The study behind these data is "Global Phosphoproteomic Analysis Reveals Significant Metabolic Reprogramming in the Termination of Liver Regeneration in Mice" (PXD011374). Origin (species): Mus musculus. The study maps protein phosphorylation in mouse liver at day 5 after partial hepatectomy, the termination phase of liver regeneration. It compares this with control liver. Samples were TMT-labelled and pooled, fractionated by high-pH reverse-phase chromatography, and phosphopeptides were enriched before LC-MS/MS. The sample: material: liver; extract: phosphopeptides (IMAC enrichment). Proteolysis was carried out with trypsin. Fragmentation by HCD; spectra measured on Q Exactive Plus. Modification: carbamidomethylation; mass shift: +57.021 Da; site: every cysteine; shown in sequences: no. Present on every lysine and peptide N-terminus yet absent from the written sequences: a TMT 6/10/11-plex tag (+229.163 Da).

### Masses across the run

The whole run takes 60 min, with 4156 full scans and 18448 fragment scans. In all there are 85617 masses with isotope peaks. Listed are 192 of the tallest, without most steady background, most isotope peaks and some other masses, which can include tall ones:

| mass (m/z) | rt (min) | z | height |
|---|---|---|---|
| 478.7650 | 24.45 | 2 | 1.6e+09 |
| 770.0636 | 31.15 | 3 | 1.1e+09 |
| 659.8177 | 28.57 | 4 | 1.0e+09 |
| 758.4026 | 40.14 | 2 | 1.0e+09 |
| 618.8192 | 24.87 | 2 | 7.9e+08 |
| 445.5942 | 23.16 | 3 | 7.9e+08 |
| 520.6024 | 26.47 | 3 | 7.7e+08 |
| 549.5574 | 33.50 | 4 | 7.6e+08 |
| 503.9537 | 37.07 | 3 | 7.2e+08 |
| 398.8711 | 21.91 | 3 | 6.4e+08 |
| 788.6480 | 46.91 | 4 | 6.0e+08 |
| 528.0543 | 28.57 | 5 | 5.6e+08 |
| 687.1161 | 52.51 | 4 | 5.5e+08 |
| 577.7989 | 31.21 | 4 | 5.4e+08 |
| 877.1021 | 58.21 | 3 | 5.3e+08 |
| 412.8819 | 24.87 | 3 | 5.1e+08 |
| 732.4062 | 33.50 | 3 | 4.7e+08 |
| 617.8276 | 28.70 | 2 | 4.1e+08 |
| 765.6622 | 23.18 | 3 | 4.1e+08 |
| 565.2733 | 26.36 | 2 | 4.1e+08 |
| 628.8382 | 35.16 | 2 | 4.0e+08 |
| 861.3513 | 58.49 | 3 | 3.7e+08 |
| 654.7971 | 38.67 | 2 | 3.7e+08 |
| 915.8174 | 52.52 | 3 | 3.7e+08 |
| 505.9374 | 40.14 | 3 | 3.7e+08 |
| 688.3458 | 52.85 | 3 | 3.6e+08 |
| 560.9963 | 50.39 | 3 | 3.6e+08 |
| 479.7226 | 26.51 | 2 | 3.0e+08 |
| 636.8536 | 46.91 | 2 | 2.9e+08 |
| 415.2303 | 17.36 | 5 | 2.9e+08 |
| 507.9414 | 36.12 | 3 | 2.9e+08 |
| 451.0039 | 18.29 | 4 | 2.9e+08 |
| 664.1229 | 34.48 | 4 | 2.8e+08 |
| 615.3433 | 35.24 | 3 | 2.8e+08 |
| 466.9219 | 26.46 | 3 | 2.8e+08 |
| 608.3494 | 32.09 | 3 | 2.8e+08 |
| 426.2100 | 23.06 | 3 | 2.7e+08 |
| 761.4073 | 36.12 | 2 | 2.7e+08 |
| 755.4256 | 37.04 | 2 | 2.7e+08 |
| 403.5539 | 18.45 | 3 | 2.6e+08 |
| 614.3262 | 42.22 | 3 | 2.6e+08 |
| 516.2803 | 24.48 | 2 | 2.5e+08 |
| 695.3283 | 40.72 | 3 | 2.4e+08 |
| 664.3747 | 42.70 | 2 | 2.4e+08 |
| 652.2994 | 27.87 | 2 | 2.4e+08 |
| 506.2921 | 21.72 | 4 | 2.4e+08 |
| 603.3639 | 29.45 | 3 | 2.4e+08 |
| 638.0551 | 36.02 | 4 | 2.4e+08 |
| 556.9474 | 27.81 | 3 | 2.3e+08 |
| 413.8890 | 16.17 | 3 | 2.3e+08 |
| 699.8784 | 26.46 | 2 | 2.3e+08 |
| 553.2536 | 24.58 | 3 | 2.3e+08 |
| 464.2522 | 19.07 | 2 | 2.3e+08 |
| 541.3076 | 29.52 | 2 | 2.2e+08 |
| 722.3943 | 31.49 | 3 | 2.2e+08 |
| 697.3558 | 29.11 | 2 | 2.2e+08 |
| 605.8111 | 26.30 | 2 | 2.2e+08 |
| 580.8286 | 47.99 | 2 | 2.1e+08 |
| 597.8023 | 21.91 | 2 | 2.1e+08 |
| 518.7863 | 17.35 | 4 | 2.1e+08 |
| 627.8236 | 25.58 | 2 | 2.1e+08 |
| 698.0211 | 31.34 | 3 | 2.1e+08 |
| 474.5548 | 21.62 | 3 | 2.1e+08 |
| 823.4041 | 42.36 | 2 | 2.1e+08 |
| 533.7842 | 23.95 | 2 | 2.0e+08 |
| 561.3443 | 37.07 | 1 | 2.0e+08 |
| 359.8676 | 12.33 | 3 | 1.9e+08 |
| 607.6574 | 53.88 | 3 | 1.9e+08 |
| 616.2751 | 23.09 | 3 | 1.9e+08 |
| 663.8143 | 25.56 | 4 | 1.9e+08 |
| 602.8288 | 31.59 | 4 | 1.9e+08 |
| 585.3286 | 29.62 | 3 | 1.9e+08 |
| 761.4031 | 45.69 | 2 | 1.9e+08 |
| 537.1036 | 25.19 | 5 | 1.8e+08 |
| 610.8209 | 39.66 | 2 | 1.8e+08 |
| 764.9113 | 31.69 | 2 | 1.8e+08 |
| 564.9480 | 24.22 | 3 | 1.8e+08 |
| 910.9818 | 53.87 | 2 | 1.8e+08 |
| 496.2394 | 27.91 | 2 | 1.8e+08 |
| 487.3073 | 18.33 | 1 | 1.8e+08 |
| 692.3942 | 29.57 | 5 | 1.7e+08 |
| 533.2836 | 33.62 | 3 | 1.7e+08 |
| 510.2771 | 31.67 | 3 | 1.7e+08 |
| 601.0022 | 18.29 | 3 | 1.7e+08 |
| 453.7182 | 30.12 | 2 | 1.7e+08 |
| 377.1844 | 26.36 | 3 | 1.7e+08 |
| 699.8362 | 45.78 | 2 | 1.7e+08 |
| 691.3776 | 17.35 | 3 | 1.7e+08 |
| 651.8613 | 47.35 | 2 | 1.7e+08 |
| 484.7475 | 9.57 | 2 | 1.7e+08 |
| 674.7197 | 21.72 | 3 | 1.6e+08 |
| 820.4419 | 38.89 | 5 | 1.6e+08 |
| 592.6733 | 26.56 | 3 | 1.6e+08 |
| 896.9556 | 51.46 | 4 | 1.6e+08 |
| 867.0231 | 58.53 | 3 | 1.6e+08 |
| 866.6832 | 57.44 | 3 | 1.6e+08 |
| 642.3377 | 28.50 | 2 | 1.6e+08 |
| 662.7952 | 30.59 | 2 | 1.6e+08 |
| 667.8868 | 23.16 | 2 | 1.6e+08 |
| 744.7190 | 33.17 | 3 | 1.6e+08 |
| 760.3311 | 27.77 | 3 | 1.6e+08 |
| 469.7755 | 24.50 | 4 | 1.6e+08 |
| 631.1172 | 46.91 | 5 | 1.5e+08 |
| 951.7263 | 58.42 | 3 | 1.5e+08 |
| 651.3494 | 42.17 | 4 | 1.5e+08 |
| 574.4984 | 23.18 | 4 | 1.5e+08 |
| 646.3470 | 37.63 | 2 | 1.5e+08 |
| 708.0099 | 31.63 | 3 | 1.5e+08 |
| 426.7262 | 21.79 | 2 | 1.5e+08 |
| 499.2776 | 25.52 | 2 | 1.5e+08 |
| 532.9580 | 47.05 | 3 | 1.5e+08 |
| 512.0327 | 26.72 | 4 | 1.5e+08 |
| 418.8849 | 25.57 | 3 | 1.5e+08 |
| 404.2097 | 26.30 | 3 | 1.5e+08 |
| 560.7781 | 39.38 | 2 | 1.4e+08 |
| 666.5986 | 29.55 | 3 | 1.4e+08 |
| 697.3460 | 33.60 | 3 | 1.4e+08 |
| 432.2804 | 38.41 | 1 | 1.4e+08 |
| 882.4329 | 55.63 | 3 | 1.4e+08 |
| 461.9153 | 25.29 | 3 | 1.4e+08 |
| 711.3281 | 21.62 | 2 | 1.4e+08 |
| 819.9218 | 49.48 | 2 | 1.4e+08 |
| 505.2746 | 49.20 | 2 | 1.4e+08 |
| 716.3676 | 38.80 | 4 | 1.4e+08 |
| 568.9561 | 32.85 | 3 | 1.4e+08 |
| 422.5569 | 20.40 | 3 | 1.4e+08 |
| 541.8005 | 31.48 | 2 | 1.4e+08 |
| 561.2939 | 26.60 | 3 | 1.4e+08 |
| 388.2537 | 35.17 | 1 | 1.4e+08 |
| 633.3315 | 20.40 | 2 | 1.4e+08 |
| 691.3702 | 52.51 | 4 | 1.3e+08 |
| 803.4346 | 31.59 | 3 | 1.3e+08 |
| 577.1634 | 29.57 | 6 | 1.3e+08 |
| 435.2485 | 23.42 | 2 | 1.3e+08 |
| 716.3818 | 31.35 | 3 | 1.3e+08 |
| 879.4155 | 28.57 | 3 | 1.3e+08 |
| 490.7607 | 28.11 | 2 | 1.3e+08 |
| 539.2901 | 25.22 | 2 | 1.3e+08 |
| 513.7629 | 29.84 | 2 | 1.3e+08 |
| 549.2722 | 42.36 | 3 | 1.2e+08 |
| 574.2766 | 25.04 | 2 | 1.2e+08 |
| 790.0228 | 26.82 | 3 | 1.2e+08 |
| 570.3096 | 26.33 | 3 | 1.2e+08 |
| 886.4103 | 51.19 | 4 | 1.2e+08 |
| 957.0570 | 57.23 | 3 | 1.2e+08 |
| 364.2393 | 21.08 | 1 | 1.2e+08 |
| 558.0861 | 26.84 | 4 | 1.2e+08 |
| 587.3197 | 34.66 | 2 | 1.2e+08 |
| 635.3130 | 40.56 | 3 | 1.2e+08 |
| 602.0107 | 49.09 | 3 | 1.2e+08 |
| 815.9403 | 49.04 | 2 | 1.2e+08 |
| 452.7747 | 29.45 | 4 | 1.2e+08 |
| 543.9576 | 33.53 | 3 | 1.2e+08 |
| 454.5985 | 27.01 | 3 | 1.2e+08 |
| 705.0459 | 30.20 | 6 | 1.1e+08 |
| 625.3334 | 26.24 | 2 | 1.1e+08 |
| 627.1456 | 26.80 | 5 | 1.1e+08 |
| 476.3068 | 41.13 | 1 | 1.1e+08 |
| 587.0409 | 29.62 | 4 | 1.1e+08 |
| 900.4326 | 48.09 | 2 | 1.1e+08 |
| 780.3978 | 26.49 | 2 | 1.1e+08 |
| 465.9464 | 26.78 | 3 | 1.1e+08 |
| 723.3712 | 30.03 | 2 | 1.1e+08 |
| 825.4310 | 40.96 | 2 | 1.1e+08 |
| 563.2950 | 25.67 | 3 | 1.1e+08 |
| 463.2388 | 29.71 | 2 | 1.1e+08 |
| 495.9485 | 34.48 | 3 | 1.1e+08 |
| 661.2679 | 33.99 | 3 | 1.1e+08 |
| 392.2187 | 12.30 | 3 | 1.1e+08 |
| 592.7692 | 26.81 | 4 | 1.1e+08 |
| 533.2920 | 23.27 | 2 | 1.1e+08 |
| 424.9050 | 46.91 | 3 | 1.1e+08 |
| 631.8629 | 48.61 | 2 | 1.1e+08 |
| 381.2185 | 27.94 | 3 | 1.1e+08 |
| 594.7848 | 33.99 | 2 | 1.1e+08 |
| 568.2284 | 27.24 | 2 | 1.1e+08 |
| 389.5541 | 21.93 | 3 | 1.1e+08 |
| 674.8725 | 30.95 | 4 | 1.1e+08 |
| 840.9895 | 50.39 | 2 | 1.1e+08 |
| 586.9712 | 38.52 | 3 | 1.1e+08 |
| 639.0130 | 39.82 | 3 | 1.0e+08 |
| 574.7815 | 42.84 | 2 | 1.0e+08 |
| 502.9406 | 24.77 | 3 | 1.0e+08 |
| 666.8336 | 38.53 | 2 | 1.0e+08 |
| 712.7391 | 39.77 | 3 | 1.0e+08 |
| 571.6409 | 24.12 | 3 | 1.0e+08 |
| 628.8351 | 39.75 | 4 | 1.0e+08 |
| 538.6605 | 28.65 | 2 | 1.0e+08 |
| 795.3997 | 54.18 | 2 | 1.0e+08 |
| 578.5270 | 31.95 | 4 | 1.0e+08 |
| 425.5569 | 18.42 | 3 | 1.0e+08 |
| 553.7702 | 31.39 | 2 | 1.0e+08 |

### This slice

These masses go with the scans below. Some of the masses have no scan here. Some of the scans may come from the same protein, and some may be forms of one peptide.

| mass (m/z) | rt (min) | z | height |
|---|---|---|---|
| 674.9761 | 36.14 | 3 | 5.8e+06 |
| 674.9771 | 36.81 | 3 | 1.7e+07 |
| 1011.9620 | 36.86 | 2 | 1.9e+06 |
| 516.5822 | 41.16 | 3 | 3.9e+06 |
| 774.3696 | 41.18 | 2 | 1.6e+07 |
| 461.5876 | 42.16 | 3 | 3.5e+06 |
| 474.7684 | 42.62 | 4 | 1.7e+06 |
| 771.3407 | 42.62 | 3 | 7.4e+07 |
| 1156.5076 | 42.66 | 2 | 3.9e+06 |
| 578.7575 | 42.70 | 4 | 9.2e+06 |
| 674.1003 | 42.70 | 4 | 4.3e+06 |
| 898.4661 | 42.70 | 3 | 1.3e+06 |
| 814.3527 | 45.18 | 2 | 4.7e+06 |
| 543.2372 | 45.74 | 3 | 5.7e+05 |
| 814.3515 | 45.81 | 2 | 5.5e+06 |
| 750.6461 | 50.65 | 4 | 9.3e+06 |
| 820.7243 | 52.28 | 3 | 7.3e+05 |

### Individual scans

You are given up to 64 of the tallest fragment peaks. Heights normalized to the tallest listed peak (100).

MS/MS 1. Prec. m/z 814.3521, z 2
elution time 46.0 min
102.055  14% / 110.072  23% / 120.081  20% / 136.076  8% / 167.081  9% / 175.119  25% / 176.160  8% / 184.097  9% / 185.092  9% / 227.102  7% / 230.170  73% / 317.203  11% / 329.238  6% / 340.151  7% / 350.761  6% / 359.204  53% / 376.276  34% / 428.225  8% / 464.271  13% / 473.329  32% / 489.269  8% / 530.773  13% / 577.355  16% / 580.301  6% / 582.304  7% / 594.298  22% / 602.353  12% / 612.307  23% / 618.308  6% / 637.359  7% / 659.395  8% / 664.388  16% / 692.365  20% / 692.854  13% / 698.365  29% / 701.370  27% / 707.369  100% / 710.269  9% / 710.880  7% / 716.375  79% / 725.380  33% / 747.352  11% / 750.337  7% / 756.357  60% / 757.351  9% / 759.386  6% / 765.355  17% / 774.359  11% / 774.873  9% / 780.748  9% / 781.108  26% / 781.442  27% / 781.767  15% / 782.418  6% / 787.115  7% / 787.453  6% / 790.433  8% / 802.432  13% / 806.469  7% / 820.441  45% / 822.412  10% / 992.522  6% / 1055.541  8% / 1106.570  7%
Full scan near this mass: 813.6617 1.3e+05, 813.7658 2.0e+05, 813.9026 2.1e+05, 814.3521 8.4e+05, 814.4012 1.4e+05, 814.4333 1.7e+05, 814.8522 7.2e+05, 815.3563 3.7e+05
Assigned peaks:
175.119  y1
359.204  y3
317.203  b1
464.271  b2
577.355  b3
664.388  b4
428.225  y4-H3PO4
612.307  y6-H3PO4
820.441  b6-H3PO4
120.081  imm(F)
230.170  intact tag
Best match: SFISSS[Phospho]PSS[Phospho]PSR
Confidence: leaning
Other contenders: SFISS[Phospho]SPSS[Phospho]PSR (doubtful)
Localization is not certain.
Source protein: Isoform 2 of Sorbin and SH3 domain-containing protein 2 (Sorbs2, Q3UTJ2-2) (or a close relative)

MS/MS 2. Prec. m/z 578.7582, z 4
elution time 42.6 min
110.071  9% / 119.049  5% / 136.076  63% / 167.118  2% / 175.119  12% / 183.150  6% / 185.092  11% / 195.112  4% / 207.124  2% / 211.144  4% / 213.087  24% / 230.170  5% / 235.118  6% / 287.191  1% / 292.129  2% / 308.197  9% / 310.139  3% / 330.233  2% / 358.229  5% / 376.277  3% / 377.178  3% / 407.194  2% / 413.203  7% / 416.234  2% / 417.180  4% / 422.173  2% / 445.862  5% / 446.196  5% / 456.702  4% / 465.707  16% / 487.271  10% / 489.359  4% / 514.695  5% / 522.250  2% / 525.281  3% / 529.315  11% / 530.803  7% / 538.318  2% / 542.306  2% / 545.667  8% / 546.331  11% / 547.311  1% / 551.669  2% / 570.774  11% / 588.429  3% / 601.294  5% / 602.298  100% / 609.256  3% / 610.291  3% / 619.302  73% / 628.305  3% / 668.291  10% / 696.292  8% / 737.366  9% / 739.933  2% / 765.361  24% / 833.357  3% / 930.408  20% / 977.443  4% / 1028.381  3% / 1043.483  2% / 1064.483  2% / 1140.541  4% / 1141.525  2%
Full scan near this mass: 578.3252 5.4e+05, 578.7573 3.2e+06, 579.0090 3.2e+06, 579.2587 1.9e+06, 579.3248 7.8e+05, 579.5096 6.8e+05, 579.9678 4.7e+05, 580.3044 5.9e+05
Assigned peaks:
175.119  y1
377.178  y3
1028.381  y8
514.695  y8++
668.291  y11++
445.862  y11+++
609.256  y15+++
287.191  b1
358.229  b2
487.271  b3
602.298  b4
765.361  b5
977.443  b7
446.196  y4-H3PO4
696.292  y6-H3PO4
833.357  y7-H3PO4
417.180  y7-H3PO4++
930.408  y8-H3PO4
465.707  y8-H3PO4++
1043.483  y9-H3PO4
522.250  y9-H3PO4++
1140.541  y10-H3PO4
570.774  y10-H3PO4++
619.302  y11-H3PO4++
330.233  a2
737.366  a5
167.118  int(PP-CO)
183.150  int(PL-CO)
185.092  int(PD-CO)
195.112  int(PP)
207.124  int(PH-CO)
211.144  int(PL)
213.087  int(PD)
235.118  int(PH)
308.197  int(PPL)
310.139  int(PDP)
407.194  int(PDPP)
542.306  int(PPLPH)
110.071  imm(H)
136.076  imm(Y)
230.170  intact tag
Best match: GAEDYPDPPLPHSYS[Phospho]SDR
Confidence: leaning
Other contenders: GAEDYPDPPLPHS[Phospho]YSSDR (doubtful); GAEDYPDPPLPHSYSS[Phospho]DR (doubtful)
Localization is not certain.
Source protein: Isoform 2 of Sorbin and SH3 domain-containing protein 2 (Sorbs2, Q3UTJ2-2) (or a close relative)

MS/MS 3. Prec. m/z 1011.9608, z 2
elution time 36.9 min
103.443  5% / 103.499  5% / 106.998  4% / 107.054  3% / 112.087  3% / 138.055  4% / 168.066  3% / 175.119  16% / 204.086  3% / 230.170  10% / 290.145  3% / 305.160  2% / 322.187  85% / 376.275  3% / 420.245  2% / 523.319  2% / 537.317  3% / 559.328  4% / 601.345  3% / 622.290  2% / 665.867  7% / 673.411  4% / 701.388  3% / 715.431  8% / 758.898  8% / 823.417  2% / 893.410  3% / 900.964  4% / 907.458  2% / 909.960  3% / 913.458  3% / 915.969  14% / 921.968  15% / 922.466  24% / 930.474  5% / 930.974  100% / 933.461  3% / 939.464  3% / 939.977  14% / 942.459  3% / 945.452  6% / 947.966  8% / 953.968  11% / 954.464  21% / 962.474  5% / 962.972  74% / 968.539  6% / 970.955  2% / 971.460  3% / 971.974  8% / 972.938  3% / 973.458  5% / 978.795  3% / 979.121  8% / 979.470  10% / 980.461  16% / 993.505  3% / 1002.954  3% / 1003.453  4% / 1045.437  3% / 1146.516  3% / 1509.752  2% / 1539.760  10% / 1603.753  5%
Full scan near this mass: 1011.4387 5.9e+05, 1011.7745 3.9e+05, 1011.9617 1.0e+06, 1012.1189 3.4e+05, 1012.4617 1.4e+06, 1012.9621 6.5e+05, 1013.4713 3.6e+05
Assigned peaks:
175.119  y1
322.187  y2
559.328  b3
715.431  b4
305.160  y2-NH3
893.410  y9-CH4SO
968.539  b7-H3PO4
1603.753  b14-H3PO4
962.972  parent-H3PO4++
1002.954  parent-H2O++
1003.453  parent-NH3++
112.087  imm(R-NH3)
230.170  intact tag
Best match: SLERPS[Phospho]SSASM[Oxidation]AGDFR
Confidence: tentative
Other contenders: SLERPSS[Phospho]SASM[Oxidation]AGDFR (doubtful); SLERPSSSAS[Phospho]M[Oxidation]AGDFR (doubtful); SLERPSSS[Phospho]ASM[Oxidation]AGDFR (doubtful)
Localization is not certain.
Source protein: Isoform 2 of Sorbin and SH3 domain-containing protein 2 (Sorbs2, Q3UTJ2-2) (or a close relative)

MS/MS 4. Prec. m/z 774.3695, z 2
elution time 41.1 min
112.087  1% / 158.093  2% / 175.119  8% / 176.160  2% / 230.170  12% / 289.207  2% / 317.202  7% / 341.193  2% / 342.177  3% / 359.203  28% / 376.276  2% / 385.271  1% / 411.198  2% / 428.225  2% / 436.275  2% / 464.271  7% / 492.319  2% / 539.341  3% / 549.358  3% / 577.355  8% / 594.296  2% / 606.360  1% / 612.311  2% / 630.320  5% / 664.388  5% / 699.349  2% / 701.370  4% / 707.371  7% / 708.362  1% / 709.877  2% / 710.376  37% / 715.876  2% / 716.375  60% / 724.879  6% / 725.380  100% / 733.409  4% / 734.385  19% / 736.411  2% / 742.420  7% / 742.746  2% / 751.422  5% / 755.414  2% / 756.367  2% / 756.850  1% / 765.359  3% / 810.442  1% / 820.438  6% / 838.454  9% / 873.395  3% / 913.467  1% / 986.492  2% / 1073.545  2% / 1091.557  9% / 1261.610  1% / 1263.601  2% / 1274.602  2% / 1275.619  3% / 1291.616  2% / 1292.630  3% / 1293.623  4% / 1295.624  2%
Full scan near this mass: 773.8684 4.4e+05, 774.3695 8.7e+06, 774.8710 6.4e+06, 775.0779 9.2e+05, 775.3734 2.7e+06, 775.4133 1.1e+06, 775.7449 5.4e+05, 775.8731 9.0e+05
Assigned peaks:
175.119  y1
359.203  y3
317.202  b1
464.271  b2
577.355  b3
664.388  b4
751.422  b5
838.454  b6
158.093  y1-NH3
341.193  y3-H2O
342.177  y3-NH3
428.225  y4-H3PO4
612.311  y6-H3PO4
699.349  y7-H3PO4
986.492  y10-H3PO4
733.409  b5-H2O
820.438  b6-H2O
1091.557  b9-H3PO4
289.207  a1
436.275  a2
549.358  a3
725.380  parent-H3PO4++
765.359  parent-H2O++
112.087  imm(R-NH3)
230.170  intact tag
Best match: SFISSSPSS[Phospho]PSR
Confidence: fairly confident
Other contenders: SFISSS[Phospho]PSSPSR (doubtful)
Localization is not certain.
Source protein: Isoform 2 of Sorbin and SH3 domain-containing protein 2 (Sorbs2, Q3UTJ2-2) (or a close relative)

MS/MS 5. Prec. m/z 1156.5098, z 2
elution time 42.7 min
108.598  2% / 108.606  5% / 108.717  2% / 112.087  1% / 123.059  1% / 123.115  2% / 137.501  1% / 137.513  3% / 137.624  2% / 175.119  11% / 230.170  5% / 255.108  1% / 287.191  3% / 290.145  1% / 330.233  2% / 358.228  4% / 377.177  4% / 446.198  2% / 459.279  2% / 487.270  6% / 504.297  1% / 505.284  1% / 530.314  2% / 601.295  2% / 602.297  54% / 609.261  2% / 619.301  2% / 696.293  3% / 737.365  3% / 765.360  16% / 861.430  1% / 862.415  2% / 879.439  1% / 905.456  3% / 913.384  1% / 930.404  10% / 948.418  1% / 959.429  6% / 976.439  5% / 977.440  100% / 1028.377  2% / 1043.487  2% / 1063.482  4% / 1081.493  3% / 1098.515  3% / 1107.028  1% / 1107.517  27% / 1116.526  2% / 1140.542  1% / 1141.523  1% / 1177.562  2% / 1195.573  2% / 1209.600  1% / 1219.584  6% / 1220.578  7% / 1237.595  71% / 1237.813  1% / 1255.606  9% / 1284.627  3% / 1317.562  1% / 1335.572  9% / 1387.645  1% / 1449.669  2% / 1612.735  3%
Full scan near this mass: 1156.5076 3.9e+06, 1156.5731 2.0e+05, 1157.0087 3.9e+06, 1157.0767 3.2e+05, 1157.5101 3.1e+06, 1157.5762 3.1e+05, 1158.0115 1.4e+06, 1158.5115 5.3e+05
Assigned peaks:
175.119  y1
290.145  y2
377.177  y3
1028.377  y8
1335.572  y11
287.191  b1
358.228  b2
487.270  b3
602.297  b4
765.360  b5
862.415  b6
977.440  b7
1284.627  b10
446.198  y4-H3PO4
609.261  y5-H3PO4
696.293  y6-H3PO4
930.404  y8-H3PO4
1043.487  y9-H3PO4
1140.542  y10-H3PO4
1237.595  y11-H3PO4
1317.562  y11-H2O
619.301  y11-H3PO4++
1449.669  y13-H3PO4
1612.735  y14-H3PO4
959.429  b7-H2O
330.233  a2
459.279  a3
737.365  a5
1107.517  parent-H3PO4++
112.087  imm(R-NH3)
230.170  intact tag
Best match: GAEDYPDPPLPHSYS[Phospho]SDR
Confidence: fairly confident
Other contenders: GAEDYPDPPLPHSYSS[Phospho]DR (doubtful)
Localization is not certain.
Source protein: Isoform 2 of Sorbin and SH3 domain-containing protein 2 (Sorbs2, Q3UTJ2-2) (or a close relative)

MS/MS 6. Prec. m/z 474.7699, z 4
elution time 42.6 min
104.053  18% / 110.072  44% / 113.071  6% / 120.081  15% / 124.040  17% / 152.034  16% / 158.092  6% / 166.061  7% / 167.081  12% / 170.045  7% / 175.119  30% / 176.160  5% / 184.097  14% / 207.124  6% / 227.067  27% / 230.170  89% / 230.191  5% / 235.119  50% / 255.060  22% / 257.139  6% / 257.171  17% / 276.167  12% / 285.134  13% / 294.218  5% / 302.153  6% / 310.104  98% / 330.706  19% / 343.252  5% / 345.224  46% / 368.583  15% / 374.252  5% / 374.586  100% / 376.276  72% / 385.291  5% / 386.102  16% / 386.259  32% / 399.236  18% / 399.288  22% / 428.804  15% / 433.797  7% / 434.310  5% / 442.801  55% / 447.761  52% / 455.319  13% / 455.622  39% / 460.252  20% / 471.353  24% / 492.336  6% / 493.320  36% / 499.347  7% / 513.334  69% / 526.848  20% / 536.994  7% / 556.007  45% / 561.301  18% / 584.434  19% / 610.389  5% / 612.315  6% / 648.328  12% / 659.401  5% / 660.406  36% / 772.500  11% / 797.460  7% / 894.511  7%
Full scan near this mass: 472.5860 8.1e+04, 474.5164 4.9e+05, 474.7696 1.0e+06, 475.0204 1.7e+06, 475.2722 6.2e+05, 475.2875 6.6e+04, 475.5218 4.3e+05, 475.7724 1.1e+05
Assigned peaks:
175.119  y1
345.224  y3
460.252  y4
561.301  y5
648.328  y6
294.218  b1++
399.288  b3++
442.801  b4++
492.336  b5++
158.092  y1-NH3
433.797  b4-H2O++
526.848  b6-H3PO4++
230.170  intact tag
Best match: KPLSVS[Phospho]PSTDGLR via the M+1 peak
Confidence: fairly confident
Other contenders: KPLS[Phospho]VSPSTDGLR via the M+1 peak (doubtful)
Localization is not certain.
Source protein: Isoform 2 of Sorbin and SH3 domain-containing protein 2 (Sorbs2, Q3UTJ2-2) (or a close relative)

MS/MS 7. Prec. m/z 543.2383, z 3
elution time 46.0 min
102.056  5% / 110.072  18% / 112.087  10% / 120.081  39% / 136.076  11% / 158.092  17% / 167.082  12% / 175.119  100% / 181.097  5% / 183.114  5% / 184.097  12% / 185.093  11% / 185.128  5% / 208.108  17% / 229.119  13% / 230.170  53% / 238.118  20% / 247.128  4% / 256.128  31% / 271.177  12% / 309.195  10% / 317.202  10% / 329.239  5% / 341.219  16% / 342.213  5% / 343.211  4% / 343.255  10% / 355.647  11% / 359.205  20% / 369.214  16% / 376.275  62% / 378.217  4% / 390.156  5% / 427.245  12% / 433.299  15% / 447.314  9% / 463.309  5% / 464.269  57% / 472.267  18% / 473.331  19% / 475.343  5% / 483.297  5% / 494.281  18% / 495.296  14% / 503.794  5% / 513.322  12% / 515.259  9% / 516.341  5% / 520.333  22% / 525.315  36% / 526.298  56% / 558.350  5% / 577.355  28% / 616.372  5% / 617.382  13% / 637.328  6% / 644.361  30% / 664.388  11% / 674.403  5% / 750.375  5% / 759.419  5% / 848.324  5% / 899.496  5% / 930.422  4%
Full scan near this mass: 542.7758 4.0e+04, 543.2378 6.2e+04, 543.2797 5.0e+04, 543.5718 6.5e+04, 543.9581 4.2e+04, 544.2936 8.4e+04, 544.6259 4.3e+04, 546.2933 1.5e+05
Compared with scan 4, the neutral mass is about 79.97 Da heavier. Recurring here: that scan's b1, b2, b3, b4, y1 and y3.
Assigned peaks:
175.119  y1
359.205  y3
355.647  y6++
317.202  b1
464.269  b2
577.355  b3
664.388  b4
158.092  y1-NH3
515.259  y5-H3PO4
390.156  y7-H3PO4++
112.087  imm(R-NH3)
120.081  imm(F)
230.170  intact tag
Best match: SFISSS[Phospho]PSS[Phospho]PSR
Confidence: tentative
Other contenders: SFISSS[Phospho]PS[Phospho]SPSR (doubtful); SFISS[Phospho]SPSS[Phospho]PSR (doubtful)
Localization is not certain.
Source protein: Isoform 2 of Sorbin and SH3 domain-containing protein 2 (Sorbs2, Q3UTJ2-2) (or a close relative)

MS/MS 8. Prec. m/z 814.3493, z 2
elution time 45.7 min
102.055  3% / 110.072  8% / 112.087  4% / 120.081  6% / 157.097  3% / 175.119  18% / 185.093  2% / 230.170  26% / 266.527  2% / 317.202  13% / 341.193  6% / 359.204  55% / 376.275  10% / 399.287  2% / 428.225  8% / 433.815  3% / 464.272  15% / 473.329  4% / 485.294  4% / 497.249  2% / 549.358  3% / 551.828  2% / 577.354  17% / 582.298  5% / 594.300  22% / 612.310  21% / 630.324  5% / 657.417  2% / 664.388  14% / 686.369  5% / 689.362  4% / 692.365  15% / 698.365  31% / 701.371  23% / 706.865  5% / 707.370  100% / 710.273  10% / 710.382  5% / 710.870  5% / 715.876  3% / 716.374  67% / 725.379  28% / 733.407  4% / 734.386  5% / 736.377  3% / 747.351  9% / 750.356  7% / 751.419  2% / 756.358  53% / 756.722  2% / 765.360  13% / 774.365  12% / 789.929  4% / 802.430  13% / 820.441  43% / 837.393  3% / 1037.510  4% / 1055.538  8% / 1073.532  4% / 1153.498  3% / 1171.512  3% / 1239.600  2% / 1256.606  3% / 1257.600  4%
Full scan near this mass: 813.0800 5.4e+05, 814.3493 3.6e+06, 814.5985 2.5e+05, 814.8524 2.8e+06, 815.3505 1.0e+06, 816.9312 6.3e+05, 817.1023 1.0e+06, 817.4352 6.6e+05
Against scan 4, this peptide measures about 79.96 Da heavier. The peaks in common include that scan's b1, b2, b3, b4, b5, y1 and y3.
Assigned peaks:
175.119  y1
359.204  y3
317.202  b1
464.272  b2
577.354  b3
664.388  b4
751.419  b5
341.193  y3-H2O
428.225  y4-H3PO4
612.310  y6-H3PO4
733.407  b5-H2O
820.441  b6-H3PO4
549.358  a3
765.360  parent-H3PO4++
112.087  imm(R-NH3)
120.081  imm(F)
230.170  intact tag
Best match: SFISSS[Phospho]PSS[Phospho]PSR
Confidence: fairly confident
Source protein: Isoform 2 of Sorbin and SH3 domain-containing protein 2 (Sorbs2, Q3UTJ2-2) (or a close relative)

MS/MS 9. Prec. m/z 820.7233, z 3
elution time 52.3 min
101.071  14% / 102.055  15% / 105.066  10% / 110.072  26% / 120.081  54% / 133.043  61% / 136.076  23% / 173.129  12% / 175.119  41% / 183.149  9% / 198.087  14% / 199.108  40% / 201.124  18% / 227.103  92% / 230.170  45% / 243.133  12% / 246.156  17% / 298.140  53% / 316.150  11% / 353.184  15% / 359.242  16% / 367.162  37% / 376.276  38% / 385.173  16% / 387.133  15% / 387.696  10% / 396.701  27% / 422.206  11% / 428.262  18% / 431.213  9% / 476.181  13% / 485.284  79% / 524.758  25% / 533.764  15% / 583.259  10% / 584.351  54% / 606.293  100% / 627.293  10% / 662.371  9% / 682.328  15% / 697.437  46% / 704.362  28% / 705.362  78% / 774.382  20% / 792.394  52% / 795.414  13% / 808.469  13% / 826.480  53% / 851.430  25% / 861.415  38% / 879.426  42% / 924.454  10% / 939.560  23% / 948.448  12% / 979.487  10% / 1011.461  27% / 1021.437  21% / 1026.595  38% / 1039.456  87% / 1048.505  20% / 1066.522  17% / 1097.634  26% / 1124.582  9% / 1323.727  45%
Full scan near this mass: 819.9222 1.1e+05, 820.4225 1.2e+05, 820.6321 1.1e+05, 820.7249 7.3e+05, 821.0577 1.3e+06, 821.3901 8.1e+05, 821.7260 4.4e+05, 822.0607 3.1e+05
Assigned peaks:
175.119  y1
246.156  y2
359.242  y3
583.259  y5
682.328  y6
795.414  y7
924.454  y8
1124.582  y10
606.293  b4
705.362  b5
792.394  b6
879.426  b7
1039.456  b8
428.262  y4-H3PO4
485.284  y5-H3PO4
584.351  y6-H3PO4
697.437  y7-H3PO4
826.480  y8-H3PO4
939.560  y9-H3PO4
1026.595  y10-H3PO4
1097.634  y11-H3PO4
1323.727  y13-H3PO4
662.371  y13-H3PO4++
774.382  b6-H2O
861.415  b7-H2O
851.430  a7
1011.461  a8
173.129  int(SL-CO)
199.108  int(PE-CO)
201.124  int(SL)
227.103  int(PE)
243.133  int(LE)
298.140  int(PEA)
385.173  int(PEAS)
387.133  int(CPE)
102.055  imm(E)
133.043  imm(C(cam))
230.170  intact tag
Best match: SSSDVSSCPEASLEIVGS[Phospho]LAR
Confidence: confident
Source protein: Golgin A3 (Golga3, E9QP99)

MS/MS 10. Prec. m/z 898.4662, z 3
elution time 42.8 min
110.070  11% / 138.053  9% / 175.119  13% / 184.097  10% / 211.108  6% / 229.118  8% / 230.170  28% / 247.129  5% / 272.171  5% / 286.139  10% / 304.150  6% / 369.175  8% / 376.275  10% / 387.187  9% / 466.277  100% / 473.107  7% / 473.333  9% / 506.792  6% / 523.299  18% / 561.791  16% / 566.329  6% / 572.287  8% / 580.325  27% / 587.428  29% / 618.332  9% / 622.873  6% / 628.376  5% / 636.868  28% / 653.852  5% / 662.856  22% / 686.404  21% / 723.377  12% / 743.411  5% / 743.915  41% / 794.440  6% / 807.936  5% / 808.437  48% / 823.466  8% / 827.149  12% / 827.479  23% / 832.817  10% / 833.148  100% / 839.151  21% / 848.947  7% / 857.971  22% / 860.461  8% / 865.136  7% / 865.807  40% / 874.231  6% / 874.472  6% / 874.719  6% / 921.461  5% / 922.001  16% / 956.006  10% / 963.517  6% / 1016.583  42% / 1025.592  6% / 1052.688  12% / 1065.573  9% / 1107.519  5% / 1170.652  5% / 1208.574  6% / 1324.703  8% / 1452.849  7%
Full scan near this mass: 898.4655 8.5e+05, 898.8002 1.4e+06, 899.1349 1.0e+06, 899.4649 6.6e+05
Assigned peaks:
175.119  y1
272.171  y2
466.277  y4
572.287  y10++
587.428  b1
523.299  y10-H3PO4++
723.377  y14-H3PO4++
1052.688  b6-H3PO4
1452.849  b10-H3PO4
1065.573  b16-H3PO4++
865.807  parent-H3PO4+++
286.139  int(PST)
387.187  int(TDGL)
230.170  intact tag
Best match: KPLSVS[Phospho]PSTDGLRSPS[Phospho]PPPR
Confidence: tentative
Other contenders: KPLSVS[Phospho]PSTDGLRS[Phospho]PSPPPR (doubtful); KPLS[Phospho]VSPSTDGLRSPS[Phospho]PPPR (doubtful); KPLS[Phospho]VSPSTDGLRS[Phospho]PSPPPR (doubtful)
Localization is not certain.
Source protein: Isoform 2 of Sorbin and SH3 domain-containing protein 2 (Sorbs2, Q3UTJ2-2) (or a close relative)

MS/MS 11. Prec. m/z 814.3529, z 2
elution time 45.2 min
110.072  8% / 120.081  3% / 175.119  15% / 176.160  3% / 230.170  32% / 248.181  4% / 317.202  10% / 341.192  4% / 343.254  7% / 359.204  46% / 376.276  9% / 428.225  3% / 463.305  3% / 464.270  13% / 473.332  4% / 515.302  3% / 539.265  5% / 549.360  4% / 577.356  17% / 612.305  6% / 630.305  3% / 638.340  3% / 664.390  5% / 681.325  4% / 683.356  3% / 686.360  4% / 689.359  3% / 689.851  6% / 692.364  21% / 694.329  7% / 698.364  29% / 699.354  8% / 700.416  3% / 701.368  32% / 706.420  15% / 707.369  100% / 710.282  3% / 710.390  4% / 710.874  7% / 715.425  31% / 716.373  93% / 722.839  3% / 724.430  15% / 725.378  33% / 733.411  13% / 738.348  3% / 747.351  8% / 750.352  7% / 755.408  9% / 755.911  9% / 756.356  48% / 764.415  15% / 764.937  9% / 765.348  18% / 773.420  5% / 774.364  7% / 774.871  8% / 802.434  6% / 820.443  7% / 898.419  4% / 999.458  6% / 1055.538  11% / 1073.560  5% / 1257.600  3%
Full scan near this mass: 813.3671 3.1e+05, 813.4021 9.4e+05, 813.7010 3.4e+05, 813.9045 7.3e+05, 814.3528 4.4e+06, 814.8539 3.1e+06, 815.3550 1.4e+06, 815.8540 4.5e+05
Same precursor as scan 8. A modification may sit on another residue here, which would move the fragments between the two sites. The peaks in common include scan 8's b1, b2, b3, b4, y1 and y3.
Assigned peaks:
175.119  y1
359.204  y3
710.282  y6
317.202  b1
464.270  b2
577.356  b3
664.390  b4
341.192  y3-H2O
428.225  y4-H3PO4
612.305  y6-H3PO4
733.411  b5-H3PO4
820.443  b6-H3PO4
549.360  a3
120.081  imm(F)
230.170  intact tag
Best match: SFISS[Phospho]SPSS[Phospho]PSR
Confidence: leaning
Other contenders: SFISSS[Phospho]PSS[Phospho]PSR (doubtful)
Localization is not certain.
Source protein: Isoform 2 of Sorbin and SH3 domain-containing protein 2 (Sorbs2, Q3UTJ2-2) (or a close relative)

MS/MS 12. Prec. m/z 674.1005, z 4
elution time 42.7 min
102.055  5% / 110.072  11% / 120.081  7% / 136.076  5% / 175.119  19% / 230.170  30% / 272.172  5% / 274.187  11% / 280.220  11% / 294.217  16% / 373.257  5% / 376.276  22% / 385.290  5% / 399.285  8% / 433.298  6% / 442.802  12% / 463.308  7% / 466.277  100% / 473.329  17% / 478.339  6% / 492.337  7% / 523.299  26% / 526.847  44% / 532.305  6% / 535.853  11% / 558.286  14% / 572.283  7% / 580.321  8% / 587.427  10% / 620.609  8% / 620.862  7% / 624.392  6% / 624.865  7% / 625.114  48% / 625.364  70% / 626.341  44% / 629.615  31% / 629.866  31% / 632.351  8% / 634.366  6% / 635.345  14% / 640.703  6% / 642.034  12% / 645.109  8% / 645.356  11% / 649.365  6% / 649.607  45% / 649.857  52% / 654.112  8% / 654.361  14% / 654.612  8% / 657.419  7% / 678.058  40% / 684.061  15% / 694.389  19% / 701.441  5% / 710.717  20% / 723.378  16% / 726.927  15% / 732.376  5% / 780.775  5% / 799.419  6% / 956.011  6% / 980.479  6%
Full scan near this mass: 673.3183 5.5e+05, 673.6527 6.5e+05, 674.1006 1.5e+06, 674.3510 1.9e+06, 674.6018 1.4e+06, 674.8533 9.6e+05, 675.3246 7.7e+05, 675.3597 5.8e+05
Assigned peaks:
175.119  y1
272.172  y2
466.277  y4
572.283  y10++
587.427  b1
294.217  b1++
399.285  b3++
442.802  b4++
492.337  b5++
632.351  y6-H3PO4
523.299  y10-H3PO4++
723.378  y14-H3PO4++
526.847  b6-H3PO4++
726.927  b10-H3PO4++
649.607  parent-H3PO4++++
230.170  intact tag
649.857  parent-H3PO4++++ isotope
Best match: KPLSVS[Phospho]PSTDGLRSPS[Phospho]PPPR
Confidence: leaning
Other contenders: KPLSVS[Phospho]PSTDGLRS[Phospho]PSPPPR (doubtful)
Localization is not certain.
Source protein: Isoform 2 of Sorbin and SH3 domain-containing protein 2 (Sorbs2, Q3UTJ2-2) (or a close relative)

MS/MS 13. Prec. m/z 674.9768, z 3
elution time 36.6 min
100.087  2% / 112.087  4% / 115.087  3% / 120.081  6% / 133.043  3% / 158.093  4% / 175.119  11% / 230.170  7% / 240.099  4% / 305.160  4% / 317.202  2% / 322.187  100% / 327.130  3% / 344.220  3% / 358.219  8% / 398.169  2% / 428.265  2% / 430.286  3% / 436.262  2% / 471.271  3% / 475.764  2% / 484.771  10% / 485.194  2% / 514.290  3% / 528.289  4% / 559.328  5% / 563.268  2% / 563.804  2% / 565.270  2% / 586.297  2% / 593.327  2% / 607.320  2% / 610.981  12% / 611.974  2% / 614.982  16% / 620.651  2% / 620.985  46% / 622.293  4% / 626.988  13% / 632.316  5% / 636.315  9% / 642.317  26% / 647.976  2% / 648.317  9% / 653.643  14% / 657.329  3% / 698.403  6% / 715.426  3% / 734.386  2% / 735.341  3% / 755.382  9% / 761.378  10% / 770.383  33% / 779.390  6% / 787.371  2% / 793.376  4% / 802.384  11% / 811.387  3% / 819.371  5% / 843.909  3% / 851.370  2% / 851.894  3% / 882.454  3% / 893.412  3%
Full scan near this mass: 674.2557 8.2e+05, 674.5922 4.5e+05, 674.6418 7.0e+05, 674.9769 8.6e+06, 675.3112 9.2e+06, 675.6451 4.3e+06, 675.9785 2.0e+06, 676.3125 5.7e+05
Assigned peaks:
175.119  y1
322.187  y2
565.270  y5
317.202  b1
430.286  b2
559.328  b3
715.426  b4
358.219  b4++
851.370  b14++
158.093  y1-NH3
305.160  y2-NH3
735.341  y7-CH4SO
893.412  y9-CH4SO
698.403  b4-NH3
484.771  b7-H3PO4++
528.289  b8-H3PO4++
563.804  b9-H3PO4++
607.320  b10-H3PO4++
802.384  b14-H3PO4++
642.317  parent-H3PO4+++
653.643  parent-CH4SO+++
112.087  imm(R-NH3)
120.081  imm(F)
230.170  intact tag
Best match: SLERPSS[Phospho]SASM[Oxidation]AGDFR
Confidence: tentative
Other contenders: SLERPS[Phospho]SSASM[Oxidation]AGDFR (doubtful); SLERPSSS[Phospho]ASM[Oxidation]AGDFR (doubtful)
Localization is not certain.
Source protein: Isoform 2 of Sorbin and SH3 domain-containing protein 2 (Sorbs2, Q3UTJ2-2) (or a close relative)

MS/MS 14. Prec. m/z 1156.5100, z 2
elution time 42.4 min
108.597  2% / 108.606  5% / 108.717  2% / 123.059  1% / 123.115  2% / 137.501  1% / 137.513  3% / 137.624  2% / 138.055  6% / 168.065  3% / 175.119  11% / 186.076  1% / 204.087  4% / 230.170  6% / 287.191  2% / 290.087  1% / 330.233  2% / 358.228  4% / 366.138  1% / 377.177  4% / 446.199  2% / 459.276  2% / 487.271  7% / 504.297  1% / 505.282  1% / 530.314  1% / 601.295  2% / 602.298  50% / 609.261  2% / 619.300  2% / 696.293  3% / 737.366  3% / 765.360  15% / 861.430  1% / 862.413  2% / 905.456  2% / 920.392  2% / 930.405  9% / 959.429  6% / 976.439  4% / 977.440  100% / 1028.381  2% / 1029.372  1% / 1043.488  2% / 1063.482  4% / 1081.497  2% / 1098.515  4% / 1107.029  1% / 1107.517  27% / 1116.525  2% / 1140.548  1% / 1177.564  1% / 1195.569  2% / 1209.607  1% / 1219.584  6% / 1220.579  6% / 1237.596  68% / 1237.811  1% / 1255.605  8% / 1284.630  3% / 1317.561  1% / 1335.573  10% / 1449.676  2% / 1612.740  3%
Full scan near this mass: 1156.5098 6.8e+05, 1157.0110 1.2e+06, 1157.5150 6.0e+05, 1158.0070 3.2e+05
Same precursor as scan 5 and at about the same time. Shared peaks include that scan's b5, b6, b7, b10, y1, y3, y8 and y11.
Assigned peaks:
175.119  y1
377.177  y3
1028.381  y8
1335.573  y11
287.191  b1
358.228  b2
487.271  b3
602.298  b4
765.360  b5
862.413  b6
977.440  b7
1284.630  b10
446.199  y4-H3PO4
609.261  y5-H3PO4
696.293  y6-H3PO4
930.405  y8-H3PO4
1043.488  y9-H3PO4
1140.548  y10-H3PO4
1237.596  y11-H3PO4
1317.561  y11-H2O
619.300  y11-H3PO4++
1449.676  y13-H3PO4
1612.740  y14-H3PO4
959.429  b7-H2O
330.233  a2
459.276  a3
737.366  a5
1107.517  parent-H3PO4++
230.170  intact tag
Best match: GAEDYPDPPLPHSYS[Phospho]SDR
Confidence: fairly confident
Source protein: Isoform 2 of Sorbin and SH3 domain-containing protein 2 (Sorbs2, Q3UTJ2-2) (or a close relative)

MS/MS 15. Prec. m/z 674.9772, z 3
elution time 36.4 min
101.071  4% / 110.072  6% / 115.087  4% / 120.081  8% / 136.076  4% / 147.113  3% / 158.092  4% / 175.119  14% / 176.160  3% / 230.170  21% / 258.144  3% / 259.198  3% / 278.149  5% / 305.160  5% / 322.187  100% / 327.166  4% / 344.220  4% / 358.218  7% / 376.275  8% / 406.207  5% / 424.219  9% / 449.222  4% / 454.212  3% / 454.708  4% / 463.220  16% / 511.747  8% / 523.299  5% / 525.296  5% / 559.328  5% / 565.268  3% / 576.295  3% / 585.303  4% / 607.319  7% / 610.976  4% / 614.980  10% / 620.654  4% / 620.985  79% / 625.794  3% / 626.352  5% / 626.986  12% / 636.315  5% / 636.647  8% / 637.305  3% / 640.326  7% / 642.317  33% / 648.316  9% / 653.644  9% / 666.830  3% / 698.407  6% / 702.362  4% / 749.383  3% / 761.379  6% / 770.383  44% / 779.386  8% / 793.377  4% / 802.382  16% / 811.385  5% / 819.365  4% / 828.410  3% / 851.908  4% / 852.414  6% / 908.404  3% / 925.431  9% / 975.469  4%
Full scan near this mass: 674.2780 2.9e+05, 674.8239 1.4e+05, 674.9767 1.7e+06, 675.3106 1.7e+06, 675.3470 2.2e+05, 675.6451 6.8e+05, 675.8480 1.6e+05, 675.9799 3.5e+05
Assigned peaks:
175.119  y1
322.187  y2
565.268  y5
559.328  b3
358.218  b4++
158.092  y1-NH3
305.160  y2-NH3
698.407  b4-NH3
607.319  b10-H3PO4++
802.382  b14-H3PO4++
642.317  parent-H3PO4+++
653.644  parent-CH4SO+++
120.081  imm(F)
230.170  intact tag
Best match: SLERPSSSAS[Phospho]M[Oxidation]AGDFR
Confidence: doubtful
Other contenders: SLERPSSS[Phospho]ASM[Oxidation]AGDFR (doubtful); SLERPSS[Phospho]SASM[Oxidation]AGDFR (doubtful); SLERPS[Phospho]SSASM[Oxidation]AGDFR (doubtful)
Localization is not certain.
Source protein: Isoform 2 of Sorbin and SH3 domain-containing protein 2 (Sorbs2, Q3UTJ2-2) (or a close relative)

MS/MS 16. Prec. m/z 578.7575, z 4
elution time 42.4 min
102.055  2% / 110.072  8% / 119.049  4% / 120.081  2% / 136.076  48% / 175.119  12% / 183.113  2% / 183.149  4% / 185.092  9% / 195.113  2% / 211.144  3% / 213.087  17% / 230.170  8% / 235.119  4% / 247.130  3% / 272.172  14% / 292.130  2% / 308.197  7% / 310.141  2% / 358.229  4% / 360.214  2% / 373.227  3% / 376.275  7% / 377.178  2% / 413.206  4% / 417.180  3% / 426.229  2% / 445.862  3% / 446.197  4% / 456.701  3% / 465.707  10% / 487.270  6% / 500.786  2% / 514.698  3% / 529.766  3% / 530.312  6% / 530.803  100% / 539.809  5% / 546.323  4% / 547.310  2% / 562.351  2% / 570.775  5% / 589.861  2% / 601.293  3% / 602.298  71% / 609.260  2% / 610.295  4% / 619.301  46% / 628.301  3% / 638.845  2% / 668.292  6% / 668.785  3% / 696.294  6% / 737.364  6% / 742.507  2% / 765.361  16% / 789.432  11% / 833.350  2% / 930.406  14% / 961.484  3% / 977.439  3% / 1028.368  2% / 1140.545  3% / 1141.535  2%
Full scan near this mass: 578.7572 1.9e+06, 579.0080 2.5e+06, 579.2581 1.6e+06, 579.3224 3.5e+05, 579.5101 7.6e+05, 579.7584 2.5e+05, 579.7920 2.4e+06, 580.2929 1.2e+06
The same neutral mass as scan 5, in a different charge state and at about the same time. Recurring here: that scan's b2, b3, b4, b5, b7, y1 and y3.
Assigned peaks:
175.119  y1
377.178  y3
514.698  y8++
668.292  y11++
445.862  y11+++
609.260  y15+++
358.229  b2
487.270  b3
602.298  b4
765.361  b5
977.439  b7
446.197  y4-H3PO4
696.294  y6-H3PO4
833.350  y7-H3PO4
417.180  y7-H3PO4++
930.406  y8-H3PO4
465.707  y8-H3PO4++
1140.545  y10-H3PO4
570.775  y10-H3PO4++
619.301  y11-H3PO4++
737.364  a5
183.149  int(PL-CO)
185.092  int(PD-CO)
195.113  int(PP)
211.144  int(PL)
213.087  int(PD)
235.119  int(PH)
308.197  int(PPL)
310.141  int(PDP)
102.055  imm(E)
110.072  imm(H)
136.076  imm(Y)
230.170  intact tag
Best match: GAEDYPDPPLPHSYS[Phospho]SDR
Confidence: fairly confident
Other contenders: GAEDYPDPPLPHSYSS[Phospho]DR (doubtful); GAEDYPDPPLPHS[Phospho]YSSDR (doubtful)
Localization is not certain.
Source protein: Isoform 2 of Sorbin and SH3 domain-containing protein 2 (Sorbs2, Q3UTJ2-2) (or a close relative)

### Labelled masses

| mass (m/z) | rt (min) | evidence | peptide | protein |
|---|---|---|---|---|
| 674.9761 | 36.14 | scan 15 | SLERPSSSAS[Phospho]M[Oxidation]AGDFR (site uncertain) | Sorbs2 (or a close relative) |
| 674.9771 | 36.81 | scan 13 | SLERPSS[Phospho]SASM[Oxidation]AGDFR (site uncertain) | Sorbs2 (or a close relative) |
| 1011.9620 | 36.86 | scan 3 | SLERPS[Phospho]SSASM[Oxidation]AGDFR (site uncertain) | Sorbs2 (or a close relative) |
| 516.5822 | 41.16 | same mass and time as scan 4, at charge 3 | SFISSSPSS[Phospho]PSR (site uncertain) | Sorbs2 (or a close relative) |
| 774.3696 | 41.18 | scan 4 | SFISSSPSS[Phospho]PSR (site uncertain) | Sorbs2 (or a close relative) |
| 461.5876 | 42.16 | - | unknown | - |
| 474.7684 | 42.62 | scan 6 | KPLSVS[Phospho]PSTDGLR via the M+1 peak (site uncertain) | Sorbs2 (or a close relative) |
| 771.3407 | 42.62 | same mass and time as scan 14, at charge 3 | GAEDYPDPPLPHSYS[Phospho]SDR | Sorbs2 (or a close relative) |
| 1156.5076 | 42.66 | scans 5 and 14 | GAEDYPDPPLPHSYS[Phospho]SDR | Sorbs2 (or a close relative) |
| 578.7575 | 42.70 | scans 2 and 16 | GAEDYPDPPLPHSYS[Phospho]SDR (site uncertain) | Sorbs2 (or a close relative) |
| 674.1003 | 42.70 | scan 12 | KPLSVS[Phospho]PSTDGLRSPS[Phospho]PPPR (site uncertain) | Sorbs2 (or a close relative) |
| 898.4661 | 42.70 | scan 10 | KPLSVS[Phospho]PSTDGLRSPS[Phospho]PPPR (site uncertain) | Sorbs2 (or a close relative) |
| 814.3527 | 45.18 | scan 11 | SFISS[Phospho]SPSS[Phospho]PSR (site uncertain) | Sorbs2 (or a close relative) |
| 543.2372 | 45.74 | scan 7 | SFISSS[Phospho]PSS[Phospho]PSR (site uncertain) | Sorbs2 (or a close relative) |
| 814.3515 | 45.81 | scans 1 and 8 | SFISSS[Phospho]PSS[Phospho]PSR | Sorbs2 (or a close relative) |
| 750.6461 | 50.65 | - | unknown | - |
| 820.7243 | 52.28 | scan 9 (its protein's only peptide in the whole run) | SSSDVSSCPEASLEIVGS[Phospho]LAR | Golga3 (rests on one peptide) |

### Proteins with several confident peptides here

- Scans 1, 2, 3, 4, 5, 6, 7, 8, 10, 11, 12, 13, 14, 15 and 16: 5 peptides of Isoform 2 of Sorbin and SH3 domain-containing protein 2 (Sorbs2, Q3UTJ2-2). These scans cover residues 340-359, 434-449, 489-500 and 1198-1215 of its 1295 residues. Each could also come from a close relative.